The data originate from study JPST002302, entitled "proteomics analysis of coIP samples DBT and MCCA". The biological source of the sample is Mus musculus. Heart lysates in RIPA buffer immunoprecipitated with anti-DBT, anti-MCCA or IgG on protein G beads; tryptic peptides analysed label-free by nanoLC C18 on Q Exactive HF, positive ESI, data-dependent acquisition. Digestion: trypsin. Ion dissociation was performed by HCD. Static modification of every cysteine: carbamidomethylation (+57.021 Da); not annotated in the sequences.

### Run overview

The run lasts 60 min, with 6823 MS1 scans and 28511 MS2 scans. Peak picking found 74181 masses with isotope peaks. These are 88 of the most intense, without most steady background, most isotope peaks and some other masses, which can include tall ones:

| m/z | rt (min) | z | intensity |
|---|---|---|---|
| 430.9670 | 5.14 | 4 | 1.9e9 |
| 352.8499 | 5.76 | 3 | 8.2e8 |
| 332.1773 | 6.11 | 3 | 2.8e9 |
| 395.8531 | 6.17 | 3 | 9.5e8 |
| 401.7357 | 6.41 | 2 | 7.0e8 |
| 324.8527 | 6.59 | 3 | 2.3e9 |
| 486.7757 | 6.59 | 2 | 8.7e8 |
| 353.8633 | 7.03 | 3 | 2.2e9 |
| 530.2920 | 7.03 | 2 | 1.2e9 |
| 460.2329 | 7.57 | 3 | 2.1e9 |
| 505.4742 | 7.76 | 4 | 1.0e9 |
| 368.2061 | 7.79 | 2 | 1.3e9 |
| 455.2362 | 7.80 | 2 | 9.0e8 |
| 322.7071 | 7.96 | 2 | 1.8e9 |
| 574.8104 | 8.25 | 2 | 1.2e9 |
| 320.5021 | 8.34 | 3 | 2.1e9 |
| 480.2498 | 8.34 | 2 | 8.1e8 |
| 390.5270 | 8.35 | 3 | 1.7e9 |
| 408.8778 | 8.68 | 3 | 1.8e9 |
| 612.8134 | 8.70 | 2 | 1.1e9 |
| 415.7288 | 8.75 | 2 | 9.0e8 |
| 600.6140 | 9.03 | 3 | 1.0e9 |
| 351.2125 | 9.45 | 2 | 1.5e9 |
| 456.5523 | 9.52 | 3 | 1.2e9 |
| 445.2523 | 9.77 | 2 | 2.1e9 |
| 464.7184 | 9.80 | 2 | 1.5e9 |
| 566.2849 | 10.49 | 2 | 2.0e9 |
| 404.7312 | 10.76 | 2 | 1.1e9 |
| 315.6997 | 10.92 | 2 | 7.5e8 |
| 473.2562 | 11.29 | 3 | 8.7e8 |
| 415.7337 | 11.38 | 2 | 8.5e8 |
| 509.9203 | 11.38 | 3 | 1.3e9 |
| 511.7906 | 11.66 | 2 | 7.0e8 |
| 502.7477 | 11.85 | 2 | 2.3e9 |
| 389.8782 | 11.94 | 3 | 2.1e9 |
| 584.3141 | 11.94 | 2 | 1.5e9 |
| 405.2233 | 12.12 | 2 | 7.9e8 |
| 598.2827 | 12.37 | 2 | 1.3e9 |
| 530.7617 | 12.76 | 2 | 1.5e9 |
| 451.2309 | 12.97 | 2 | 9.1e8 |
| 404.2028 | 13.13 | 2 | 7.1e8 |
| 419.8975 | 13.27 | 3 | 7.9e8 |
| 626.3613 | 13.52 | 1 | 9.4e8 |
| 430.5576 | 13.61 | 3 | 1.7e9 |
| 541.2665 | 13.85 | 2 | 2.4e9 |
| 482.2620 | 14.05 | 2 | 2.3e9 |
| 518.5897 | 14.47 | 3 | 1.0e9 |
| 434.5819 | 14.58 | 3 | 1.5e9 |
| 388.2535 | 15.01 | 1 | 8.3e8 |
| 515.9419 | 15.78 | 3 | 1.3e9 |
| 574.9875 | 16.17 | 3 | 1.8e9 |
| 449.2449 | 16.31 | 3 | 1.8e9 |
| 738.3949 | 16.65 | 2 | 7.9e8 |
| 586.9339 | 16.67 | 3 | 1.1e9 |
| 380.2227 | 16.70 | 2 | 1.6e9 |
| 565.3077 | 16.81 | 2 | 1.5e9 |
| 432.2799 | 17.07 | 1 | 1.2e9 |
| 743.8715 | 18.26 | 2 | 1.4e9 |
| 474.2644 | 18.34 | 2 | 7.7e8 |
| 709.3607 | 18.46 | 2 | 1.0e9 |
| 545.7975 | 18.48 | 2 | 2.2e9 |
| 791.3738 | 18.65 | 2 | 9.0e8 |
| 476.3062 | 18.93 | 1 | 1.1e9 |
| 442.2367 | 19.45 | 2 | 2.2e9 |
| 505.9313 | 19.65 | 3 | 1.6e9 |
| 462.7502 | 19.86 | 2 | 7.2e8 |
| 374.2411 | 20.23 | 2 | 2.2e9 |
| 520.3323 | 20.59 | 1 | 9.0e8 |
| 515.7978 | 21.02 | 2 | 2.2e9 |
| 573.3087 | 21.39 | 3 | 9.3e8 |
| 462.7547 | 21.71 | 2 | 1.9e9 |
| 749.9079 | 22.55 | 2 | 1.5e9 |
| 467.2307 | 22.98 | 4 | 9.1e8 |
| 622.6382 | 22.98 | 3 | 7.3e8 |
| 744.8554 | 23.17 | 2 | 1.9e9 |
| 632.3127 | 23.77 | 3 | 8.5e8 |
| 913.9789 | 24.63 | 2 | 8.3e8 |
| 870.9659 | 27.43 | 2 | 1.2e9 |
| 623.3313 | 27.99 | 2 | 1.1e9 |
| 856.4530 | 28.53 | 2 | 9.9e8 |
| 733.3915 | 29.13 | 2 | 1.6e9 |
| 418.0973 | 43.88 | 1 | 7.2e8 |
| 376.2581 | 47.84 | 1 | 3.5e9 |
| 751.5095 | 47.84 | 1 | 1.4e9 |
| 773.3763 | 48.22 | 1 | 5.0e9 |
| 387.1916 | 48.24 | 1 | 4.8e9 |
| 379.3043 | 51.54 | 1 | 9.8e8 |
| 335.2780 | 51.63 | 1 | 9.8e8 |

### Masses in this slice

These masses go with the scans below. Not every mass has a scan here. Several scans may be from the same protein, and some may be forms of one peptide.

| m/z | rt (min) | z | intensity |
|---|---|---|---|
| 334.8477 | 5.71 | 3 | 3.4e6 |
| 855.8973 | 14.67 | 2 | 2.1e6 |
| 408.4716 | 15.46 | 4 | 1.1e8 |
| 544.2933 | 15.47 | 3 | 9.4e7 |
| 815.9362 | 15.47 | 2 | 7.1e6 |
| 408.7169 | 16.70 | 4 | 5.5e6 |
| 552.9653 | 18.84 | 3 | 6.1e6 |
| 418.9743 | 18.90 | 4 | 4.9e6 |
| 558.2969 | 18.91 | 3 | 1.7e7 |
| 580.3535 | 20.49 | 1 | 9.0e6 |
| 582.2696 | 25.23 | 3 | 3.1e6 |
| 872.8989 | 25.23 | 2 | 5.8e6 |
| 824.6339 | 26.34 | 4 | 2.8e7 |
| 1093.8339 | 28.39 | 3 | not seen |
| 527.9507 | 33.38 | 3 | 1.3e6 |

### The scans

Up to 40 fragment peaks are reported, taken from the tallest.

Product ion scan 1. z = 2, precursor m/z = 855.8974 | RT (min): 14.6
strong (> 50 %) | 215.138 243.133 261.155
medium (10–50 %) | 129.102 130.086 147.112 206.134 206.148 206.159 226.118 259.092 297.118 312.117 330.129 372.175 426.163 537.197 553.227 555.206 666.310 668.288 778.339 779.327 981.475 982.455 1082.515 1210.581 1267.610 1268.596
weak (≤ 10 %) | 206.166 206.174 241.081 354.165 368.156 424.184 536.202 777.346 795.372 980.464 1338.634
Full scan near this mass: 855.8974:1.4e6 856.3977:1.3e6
Annotation: {"147.112": "y1 +K", "261.155": "y2 +N", "424.184": "y3 +M(diox)", "553.227": "y4 +E", "666.310": "y5 +I", "243.133": "b2 +LE", "372.175": "b3 +E", "129.102": "y1-H2O", "130.086": "y1-NH3", "536.202": "y4-NH3", "777.346": "y6-NH3", "354.165": "b3-H2O", "215.138": "a2", "241.081": "int. EE-H2O", "259.092": "int. EE", "312.117": "int. EEA-H2O", "330.129": "int. EEA"}
Best candidate: LEEASGATSAQIEM(diox)NK (prob. 90%)
Protein: a variant or close relative of Myosin-6 (Myh6, Q02566)

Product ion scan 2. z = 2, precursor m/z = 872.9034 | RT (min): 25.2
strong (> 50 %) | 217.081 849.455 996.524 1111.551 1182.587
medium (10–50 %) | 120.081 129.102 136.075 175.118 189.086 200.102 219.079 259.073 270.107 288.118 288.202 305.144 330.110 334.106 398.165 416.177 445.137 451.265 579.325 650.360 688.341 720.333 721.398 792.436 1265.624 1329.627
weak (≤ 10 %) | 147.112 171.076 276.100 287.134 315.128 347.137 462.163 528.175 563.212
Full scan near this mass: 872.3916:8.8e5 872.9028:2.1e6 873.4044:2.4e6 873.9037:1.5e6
Annotation: {"175.118": "y1 +R", "288.202": "y2 +L", "451.265": "y3 +Y", "579.325": "y4 +Q", "650.360": "y5 +A", "721.398": "y6 +A", "792.436": "y7 +A", "849.455": "y8 +G", "996.524": "y9 +F", "1111.551": "y10 +D", "1182.587": "y11 +A", "1329.627": "y12 +M(ox)", "217.081": "b2 +TD", "288.118": "b3 +A", "416.177": "b4 +Q", "563.212": "b5 +M(ox)", "1265.624": "y12-CH4SO", "720.333": "y13-H2O++", "270.107": "b3-H2O", "398.165": "b4-H2O", "189.086": "a2", "200.102": "int. AQ", "219.079": "int. M(ox)A", "276.100": "int. QM(ox)", "315.128": "int. DAQ", "334.106": "int. M(ox)AD", "347.137": "int. AQM(ox)", "462.163": "int. DAQM(ox)", "120.081": "imm F", "136.075": "imm Y"}
Best candidate: TDAQM(ox)ADFGAAAQYLR (prob. 99%)
Protein: Myosin-6 (Myh6, Q02566)

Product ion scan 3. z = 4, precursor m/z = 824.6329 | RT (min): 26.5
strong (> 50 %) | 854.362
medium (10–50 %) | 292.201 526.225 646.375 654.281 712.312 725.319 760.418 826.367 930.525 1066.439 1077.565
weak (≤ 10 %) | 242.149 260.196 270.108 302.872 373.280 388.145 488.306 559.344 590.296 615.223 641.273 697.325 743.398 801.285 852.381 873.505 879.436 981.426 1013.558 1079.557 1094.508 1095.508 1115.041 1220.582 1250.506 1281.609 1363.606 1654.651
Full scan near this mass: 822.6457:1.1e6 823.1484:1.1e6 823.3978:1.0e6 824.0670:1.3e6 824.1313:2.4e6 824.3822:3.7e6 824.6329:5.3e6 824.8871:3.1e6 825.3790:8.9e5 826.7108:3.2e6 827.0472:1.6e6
Annotation: {"260.196": "y2 +LK", "373.280": "y3 +L", "488.306": "y4 +D", "559.344": "y5 +A", "646.375": "y6 +S", "760.418": "y7 +N", "873.505": "y8 +L", "930.525": "y9 +G", "743.398": "y7-NH3", "526.225": "b4-NH3", "654.281": "b5-NH3", "725.319": "b6-NH3", "854.362": "b7-NH3", "1066.439": "b9-NH3", "1654.651": "b15-NH3", "270.108": "int. PDG", "388.145": "int. NSAD", "615.223": "int. PDGTED"}
Best candidate: QREEQAEPDGTEDADKSAYLMGLNSADLLK via the M+1 peak (prob. 90%)
Protein: Myosin-6 (Myh6, Q02566)

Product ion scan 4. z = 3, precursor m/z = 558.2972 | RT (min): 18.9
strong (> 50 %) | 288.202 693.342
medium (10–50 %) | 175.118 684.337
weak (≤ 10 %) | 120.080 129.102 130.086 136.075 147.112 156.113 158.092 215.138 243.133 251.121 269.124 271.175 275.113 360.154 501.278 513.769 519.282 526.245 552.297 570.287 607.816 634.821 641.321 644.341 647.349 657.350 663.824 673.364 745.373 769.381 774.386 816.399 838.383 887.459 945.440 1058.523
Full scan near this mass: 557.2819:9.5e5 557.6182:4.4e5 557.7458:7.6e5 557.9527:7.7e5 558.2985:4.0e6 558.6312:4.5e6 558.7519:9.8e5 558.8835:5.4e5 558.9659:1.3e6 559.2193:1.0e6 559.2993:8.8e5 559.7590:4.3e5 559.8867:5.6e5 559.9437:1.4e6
Annotation: {"175.118": "y1 +R", "288.202": "y2 +I", "647.349": "y5 +PFD", "552.297": "y9++", "673.364": "y11++ +LE", "501.278": "y12+++ +R", "570.287": "b4", "641.321": "b5 +A", "769.381": "b6 +Q", "513.769": "b8++ +TR", "693.342": "b11++ +PFD", "158.092": "y1-NH3", "271.175": "y2-NH3", "607.816": "y10-H2O++", "684.337": "b11-H2O++", "215.138": "int. LE-CO", "243.133": "int. LE", "360.154": "int. PFD", "120.080": "imm F"}
Best candidate: (ac)-ERLEAQTRPFDIR (prob. 70%); none of these (prob. 30%)
Protein: Myosin-6 (Myh6, Q02566), if the peptide is right

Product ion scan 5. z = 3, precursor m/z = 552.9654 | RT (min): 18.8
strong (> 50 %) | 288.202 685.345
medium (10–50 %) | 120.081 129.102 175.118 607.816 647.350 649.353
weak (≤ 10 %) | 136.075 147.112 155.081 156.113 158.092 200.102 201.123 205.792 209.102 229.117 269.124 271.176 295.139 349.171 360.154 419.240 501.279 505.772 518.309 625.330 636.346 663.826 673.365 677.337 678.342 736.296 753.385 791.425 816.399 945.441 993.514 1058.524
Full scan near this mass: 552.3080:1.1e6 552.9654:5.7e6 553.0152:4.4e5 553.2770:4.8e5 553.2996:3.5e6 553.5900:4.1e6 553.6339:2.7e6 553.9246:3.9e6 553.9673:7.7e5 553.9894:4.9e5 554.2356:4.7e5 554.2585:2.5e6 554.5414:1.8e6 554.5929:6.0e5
Annotation: {"175.118": "y1 +R", "288.202": "y2 +I", "647.350": "y5 +PFD", "673.365": "y11++", "501.279": "y12+++ +R", "625.330": "b5", "753.385": "b6 +Q", "505.772": "b8++ +TR", "685.345": "b11++ +PFD", "158.092": "y1-NH3", "271.176": "y2-NH3", "607.816": "y10-H2O++", "295.139": "b2-NH3", "993.514": "b8-NH3", "200.102": "int. AQ", "201.123": "int. DI-CO", "229.117": "int. DI", "360.154": "int. PFD", "120.081": "imm F"}
Best candidate: (+26)-ERLEAQTRPFDIR (prob. 80%); none of these (prob. 20%)
Protein: Myosin-6 (Myh6, Q02566), if the peptide is right

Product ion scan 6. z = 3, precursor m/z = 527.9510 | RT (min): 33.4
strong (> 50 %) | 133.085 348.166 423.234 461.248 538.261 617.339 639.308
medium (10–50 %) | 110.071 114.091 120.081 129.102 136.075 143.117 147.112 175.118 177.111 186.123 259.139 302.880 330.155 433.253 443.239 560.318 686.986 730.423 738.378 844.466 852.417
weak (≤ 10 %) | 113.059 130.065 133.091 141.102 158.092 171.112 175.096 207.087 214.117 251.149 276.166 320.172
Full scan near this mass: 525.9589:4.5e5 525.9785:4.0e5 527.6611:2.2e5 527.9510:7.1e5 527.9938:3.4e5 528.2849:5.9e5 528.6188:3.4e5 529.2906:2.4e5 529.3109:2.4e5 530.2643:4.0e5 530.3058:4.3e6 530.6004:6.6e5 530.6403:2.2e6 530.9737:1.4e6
Annotation: no ion series assigned
Best candidate: not identified

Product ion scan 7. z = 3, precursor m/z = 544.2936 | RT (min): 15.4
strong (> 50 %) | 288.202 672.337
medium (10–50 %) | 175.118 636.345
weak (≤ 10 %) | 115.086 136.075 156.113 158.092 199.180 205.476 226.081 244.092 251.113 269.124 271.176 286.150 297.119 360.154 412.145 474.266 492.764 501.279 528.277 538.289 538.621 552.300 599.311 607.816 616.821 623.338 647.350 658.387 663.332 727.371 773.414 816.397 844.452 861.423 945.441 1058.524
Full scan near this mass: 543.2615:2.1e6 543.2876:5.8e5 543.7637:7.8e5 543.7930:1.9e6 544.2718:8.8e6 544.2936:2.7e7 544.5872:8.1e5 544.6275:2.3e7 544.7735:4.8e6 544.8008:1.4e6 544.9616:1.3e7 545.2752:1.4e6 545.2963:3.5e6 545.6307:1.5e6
Annotation: {"175.118": "y1 +R", "288.202": "y2 +I", "647.350": "y5 +PFD", "552.300": "y9++", "616.821": "y10++ +E", "501.279": "y12+++ +RL", "286.150": "b2 +ER", "528.277": "b4 +LE", "599.311": "b5 +A", "727.371": "b6 +Q", "492.764": "b8++ +TR", "672.337": "b11++ +PFD", "158.092": "y1-NH3", "271.176": "y2-NH3", "607.816": "y10-H2O++", "269.124": "b2-NH3", "663.332": "b11-H2O++", "538.289": "p-H2O+++", "538.621": "p-NH3+++", "360.154": "int. PFD"}
Best candidate: ERLEAQTRPFDIR (prob. 99%)
Protein: Myosin-6 (Myh6, Q02566)

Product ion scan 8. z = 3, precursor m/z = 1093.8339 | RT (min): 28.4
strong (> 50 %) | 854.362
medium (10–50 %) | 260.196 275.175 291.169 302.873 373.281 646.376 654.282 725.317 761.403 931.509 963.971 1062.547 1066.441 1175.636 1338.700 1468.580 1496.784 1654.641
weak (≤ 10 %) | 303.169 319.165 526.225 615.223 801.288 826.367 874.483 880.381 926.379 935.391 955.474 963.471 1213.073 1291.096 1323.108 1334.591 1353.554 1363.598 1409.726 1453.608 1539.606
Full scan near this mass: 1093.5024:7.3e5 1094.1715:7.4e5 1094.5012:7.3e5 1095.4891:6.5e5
Annotation: {"260.196": "y2 +LK", "526.225": "b4", "654.282": "b5 +Q", "725.317": "b6 +A", "854.362": "b7 +E", "1066.441": "b9 +PD", "1353.554": "b12 +GTE", "955.474": "y18-NH3++", "826.367": "a7"}
Best candidate: Q(-nh3)REEQAEPDGTEVADKAGYLM(ox)GLNSAEMLK (prob. 20%); QREEQ(-nh3)AEPDGTEVADKAGYLM(ox)GLNSAEMLK (prob. 10%); Q(-nh3)REEQAEPDGTEVADKAGYLMGLNSAEM(ox)LK (prob. 10%); none of these (prob. 60%)
Localization is not certain.
Protein: a variant or close relative of Myosin-6 (Myh6, Q02566), if the peptide is right

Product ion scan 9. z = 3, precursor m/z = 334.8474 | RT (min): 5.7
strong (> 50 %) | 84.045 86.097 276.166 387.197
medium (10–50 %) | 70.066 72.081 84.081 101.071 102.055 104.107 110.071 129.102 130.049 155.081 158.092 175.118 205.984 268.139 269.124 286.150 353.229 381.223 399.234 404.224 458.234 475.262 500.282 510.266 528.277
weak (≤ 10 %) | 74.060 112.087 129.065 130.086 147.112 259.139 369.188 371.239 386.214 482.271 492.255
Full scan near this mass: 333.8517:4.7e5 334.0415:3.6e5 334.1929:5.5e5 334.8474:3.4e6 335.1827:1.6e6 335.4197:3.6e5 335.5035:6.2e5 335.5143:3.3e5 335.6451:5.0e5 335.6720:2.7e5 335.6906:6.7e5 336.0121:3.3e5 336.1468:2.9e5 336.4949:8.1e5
Compared with scan 7, this peptide measures about 628.34 Da lighter. Shared peaks include scan 7's b2, b4 and y1.
Annotation: {"175.118": "y1 +R", "276.166": "y2 +T", "404.224": "y3 +Q", "475.262": "y4 +A", "286.150": "b2 +ER", "399.234": "b3 +L", "528.277": "b4 +E", "158.092": "y1-NH3", "259.139": "y2-NH3", "386.214": "y3-H2O", "387.197": "y3-NH3", "458.234": "y4-NH3", "268.139": "b2-H2O", "269.124": "b2-NH3", "381.223": "b3-H2O", "510.266": "b4-H2O", "102.055": "a1", "371.239": "a3", "500.282": "a4", "74.060": "imm T", "84.045": "imm E-H2O", "86.097": "imm L/I", "101.071": "imm Q", "112.087": "imm R-NH3"}
Best candidate: ERLEAQTR (prob. 99%)
Protein: Myosin-6 (Myh6, Q02566) (or a close relative)

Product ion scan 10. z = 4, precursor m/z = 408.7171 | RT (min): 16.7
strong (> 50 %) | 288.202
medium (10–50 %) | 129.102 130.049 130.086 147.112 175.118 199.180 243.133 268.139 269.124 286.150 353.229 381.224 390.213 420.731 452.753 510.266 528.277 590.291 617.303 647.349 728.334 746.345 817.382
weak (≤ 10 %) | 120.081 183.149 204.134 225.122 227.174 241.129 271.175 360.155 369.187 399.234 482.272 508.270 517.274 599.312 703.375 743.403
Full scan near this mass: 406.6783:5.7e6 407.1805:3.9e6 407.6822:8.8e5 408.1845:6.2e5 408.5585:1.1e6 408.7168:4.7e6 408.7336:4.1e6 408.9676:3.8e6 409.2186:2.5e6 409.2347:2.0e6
Against scan 7, this peptide measures about 0.98 Da heavier. Shared peaks include that scan's b2, b4, b5, y1, y2 and y5.
Annotation: {"175.118": "y1 +R", "288.202": "y2 +I", "647.349": "y5 +PFD", "452.753": "y7++ +TR", "517.274": "y8++ +Q(deam)", "286.150": "b2 +ER", "399.234": "b3 +L", "528.277": "b4 +E", "599.312": "b5 +A", "271.175": "y2-NH3", "508.270": "y8-H2O++", "268.139": "b2-H2O", "269.124": "b2-NH3", "381.224": "b3-H2O", "510.266": "b4-H2O", "225.122": "int. LE-H2O", "243.133": "int. LE", "360.155": "int. PFD", "120.081": "imm F"}
Best candidate: ERLEAQ(deam)TRPFDIR (prob. 98%)
Protein: Myosin-6 (Myh6, Q02566)

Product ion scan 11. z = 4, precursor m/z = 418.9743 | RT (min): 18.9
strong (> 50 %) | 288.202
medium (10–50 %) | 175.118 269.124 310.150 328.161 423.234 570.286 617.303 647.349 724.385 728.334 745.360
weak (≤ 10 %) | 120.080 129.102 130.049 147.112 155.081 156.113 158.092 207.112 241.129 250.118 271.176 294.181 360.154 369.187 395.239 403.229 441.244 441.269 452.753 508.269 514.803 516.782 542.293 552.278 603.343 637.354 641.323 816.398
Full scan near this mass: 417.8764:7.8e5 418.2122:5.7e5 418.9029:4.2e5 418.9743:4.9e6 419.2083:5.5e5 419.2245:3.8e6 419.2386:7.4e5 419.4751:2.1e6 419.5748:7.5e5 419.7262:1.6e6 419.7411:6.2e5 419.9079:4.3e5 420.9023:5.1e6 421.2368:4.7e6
Against scan 7, the neutral mass is about 42.01 Da heavier. The peaks in common include that scan's y1, y2 and y5. Shifted by that mass: scan 7's b2 to 328.161, b4 to 570.286, b5 to 641.323.
Annotation: {"175.118": "y1 +R", "288.202": "y2 +I", "403.229": "y3 +D", "647.349": "y5 +PF", "452.753": "y7++ +TR", "516.782": "y8++ +Q", "328.161": "b2 +(ac)-ER", "441.244": "b3 +L", "570.286": "b4 +E", "641.323": "b5 +A", "158.092": "y1-NH3", "271.176": "y2-NH3", "508.269": "y8-NH3++", "310.150": "b2-H2O", "423.234": "b3-H2O", "552.278": "b4-H2O", "542.293": "a4", "360.154": "int. PFD", "120.080": "imm F"}
Best candidate: (ac)-ERLEAQTRPFDIR (prob. 90%)
Protein: Myosin-6 (Myh6, Q02566)

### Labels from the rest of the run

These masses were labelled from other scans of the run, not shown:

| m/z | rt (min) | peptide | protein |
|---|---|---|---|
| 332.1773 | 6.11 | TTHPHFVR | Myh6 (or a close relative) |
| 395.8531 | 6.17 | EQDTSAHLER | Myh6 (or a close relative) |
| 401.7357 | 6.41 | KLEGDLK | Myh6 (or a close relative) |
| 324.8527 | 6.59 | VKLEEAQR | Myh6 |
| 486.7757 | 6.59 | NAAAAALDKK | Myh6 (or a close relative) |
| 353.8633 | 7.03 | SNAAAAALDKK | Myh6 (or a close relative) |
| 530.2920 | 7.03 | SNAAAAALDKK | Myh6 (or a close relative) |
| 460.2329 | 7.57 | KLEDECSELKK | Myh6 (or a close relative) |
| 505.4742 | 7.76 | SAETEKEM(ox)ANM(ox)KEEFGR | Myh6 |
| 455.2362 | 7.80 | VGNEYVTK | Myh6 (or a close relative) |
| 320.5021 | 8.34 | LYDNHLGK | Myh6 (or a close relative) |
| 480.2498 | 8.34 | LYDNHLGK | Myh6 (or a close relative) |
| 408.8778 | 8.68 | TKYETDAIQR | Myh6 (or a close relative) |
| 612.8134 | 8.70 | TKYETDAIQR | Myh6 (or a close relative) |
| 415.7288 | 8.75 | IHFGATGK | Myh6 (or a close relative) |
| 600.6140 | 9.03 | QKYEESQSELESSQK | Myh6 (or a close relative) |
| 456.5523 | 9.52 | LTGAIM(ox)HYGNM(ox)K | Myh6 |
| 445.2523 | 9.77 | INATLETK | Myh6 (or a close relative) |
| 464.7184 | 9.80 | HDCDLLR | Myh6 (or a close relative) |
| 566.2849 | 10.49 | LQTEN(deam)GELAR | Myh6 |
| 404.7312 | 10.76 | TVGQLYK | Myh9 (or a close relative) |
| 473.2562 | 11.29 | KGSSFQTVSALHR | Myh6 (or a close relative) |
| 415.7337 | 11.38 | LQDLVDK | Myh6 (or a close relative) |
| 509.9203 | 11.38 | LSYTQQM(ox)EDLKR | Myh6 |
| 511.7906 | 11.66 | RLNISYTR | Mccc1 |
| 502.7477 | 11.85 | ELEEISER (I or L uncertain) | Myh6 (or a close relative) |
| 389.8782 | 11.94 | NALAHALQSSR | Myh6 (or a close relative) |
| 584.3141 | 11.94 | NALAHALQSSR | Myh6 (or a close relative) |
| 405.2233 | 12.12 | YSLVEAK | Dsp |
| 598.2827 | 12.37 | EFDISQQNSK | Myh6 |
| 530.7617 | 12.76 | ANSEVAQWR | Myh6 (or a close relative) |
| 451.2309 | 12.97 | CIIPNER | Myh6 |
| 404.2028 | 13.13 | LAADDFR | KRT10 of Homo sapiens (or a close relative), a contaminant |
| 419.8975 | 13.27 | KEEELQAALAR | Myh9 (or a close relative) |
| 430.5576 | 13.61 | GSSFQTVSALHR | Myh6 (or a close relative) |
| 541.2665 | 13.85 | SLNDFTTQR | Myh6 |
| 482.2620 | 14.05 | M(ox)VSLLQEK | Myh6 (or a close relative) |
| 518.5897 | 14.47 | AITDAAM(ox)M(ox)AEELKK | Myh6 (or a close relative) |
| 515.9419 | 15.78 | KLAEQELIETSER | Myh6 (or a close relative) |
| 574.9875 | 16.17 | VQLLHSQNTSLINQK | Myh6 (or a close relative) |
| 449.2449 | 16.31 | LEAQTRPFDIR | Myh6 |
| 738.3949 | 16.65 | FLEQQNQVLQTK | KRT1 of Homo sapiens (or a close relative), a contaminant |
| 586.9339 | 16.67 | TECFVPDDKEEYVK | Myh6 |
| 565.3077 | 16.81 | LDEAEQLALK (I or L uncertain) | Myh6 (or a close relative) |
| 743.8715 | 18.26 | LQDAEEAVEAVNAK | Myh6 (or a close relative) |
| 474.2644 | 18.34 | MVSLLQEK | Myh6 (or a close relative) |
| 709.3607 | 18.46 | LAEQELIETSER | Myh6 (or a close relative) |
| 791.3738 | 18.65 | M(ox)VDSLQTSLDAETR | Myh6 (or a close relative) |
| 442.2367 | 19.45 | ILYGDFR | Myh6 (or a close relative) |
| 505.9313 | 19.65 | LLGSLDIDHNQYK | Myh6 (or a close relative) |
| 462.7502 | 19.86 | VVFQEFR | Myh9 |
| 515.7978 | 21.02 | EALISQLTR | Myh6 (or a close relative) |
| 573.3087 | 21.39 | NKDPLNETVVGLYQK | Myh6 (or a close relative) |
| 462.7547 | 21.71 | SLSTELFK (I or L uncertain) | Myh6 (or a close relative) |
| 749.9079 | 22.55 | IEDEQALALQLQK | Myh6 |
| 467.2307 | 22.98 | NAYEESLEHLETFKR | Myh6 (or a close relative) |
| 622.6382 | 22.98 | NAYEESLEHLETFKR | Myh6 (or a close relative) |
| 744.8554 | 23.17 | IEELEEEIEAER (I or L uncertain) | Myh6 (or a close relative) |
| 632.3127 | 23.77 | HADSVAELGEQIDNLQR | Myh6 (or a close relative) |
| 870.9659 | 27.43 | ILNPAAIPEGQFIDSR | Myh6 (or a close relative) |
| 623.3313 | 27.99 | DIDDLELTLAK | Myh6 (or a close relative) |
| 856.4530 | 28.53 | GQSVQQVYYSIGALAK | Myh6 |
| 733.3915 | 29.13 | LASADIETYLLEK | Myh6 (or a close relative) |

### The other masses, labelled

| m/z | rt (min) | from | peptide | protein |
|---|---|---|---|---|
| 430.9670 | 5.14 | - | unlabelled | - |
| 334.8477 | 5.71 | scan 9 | ERLEAQTR | Myh6 (or a close relative) |
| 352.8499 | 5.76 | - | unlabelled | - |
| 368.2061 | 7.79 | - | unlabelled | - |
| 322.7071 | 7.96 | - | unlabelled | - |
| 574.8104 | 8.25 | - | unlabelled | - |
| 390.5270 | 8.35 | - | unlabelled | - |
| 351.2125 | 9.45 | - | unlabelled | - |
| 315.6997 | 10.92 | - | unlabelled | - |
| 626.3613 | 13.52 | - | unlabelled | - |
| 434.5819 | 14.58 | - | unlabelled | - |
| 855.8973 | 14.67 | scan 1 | LEEASGATSAQIEM(diox)NK | a variant or close relative of Myh6 |
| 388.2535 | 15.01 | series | probably a PEG-type polymer or detergent, one of a series 44.026 Da apart in neutral mass | - |
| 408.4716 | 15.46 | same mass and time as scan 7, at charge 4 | ERLEAQTRPFDIR | Myh6 |
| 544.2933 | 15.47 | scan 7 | ERLEAQTRPFDIR | Myh6 |
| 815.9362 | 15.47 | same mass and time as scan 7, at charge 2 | ERLEAQTRPFDIR | Myh6 |
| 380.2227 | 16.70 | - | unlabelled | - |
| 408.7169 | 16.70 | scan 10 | ERLEAQ(deam)TRPFDIR | Myh6 |
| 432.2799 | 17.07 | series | probably a PEG-type polymer or detergent, one of a series 44.026 Da apart in neutral mass | - |
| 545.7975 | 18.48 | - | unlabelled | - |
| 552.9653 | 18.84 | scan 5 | (+26)-ERLEAQTRPFDIR (uncertain) | Myh6, if the peptide is right |
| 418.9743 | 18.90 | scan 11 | (ac)-ERLEAQTRPFDIR | Myh6 |
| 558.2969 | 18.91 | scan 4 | (ac)-ERLEAQTRPFDIR (uncertain) | Myh6, if the peptide is right |
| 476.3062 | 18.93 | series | probably a PEG-type polymer or detergent, one of a series 44.026 Da apart in neutral mass | - |
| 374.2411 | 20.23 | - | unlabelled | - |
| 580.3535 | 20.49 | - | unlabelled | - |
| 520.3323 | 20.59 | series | probably a PEG-type polymer or detergent, one of a series 44.026 Da apart in neutral mass | - |
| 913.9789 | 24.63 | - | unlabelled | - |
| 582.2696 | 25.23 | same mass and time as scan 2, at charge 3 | TDAQM(ox)ADFGAAAQYLR | Myh6 |
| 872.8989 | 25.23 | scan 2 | TDAQM(ox)ADFGAAAQYLR | Myh6 |
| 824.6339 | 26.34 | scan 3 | QREEQAEPDGTEDADKSAYLMGLNSADLLK via the M+1 peak | Myh6 |
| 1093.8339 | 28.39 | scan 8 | Q(-nh3)REEQAEPDGTEVADKAGYLM(ox)GLNSAEMLK (only a guess) | a variant or close relative of Myh6, if the peptide is right |
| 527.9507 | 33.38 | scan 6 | unlabelled | - |
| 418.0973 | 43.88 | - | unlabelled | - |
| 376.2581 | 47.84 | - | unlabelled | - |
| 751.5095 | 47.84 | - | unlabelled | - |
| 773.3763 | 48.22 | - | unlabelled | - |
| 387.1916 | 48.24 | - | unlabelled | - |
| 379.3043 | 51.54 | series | probably a PEG-type polymer or detergent, one of a series 44.026 Da apart in neutral mass | - |
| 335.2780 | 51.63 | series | probably a PEG-type polymer or detergent, one of a series 44.026 Da apart in neutral mass | - |

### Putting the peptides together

- Scans 1, 2, 3, 7, 9, 10 and 11: 5 peptides of Myosin-6 (Myh6, Q02566) or of its close relatives. Scans 4, 5 and 8 may belong here too.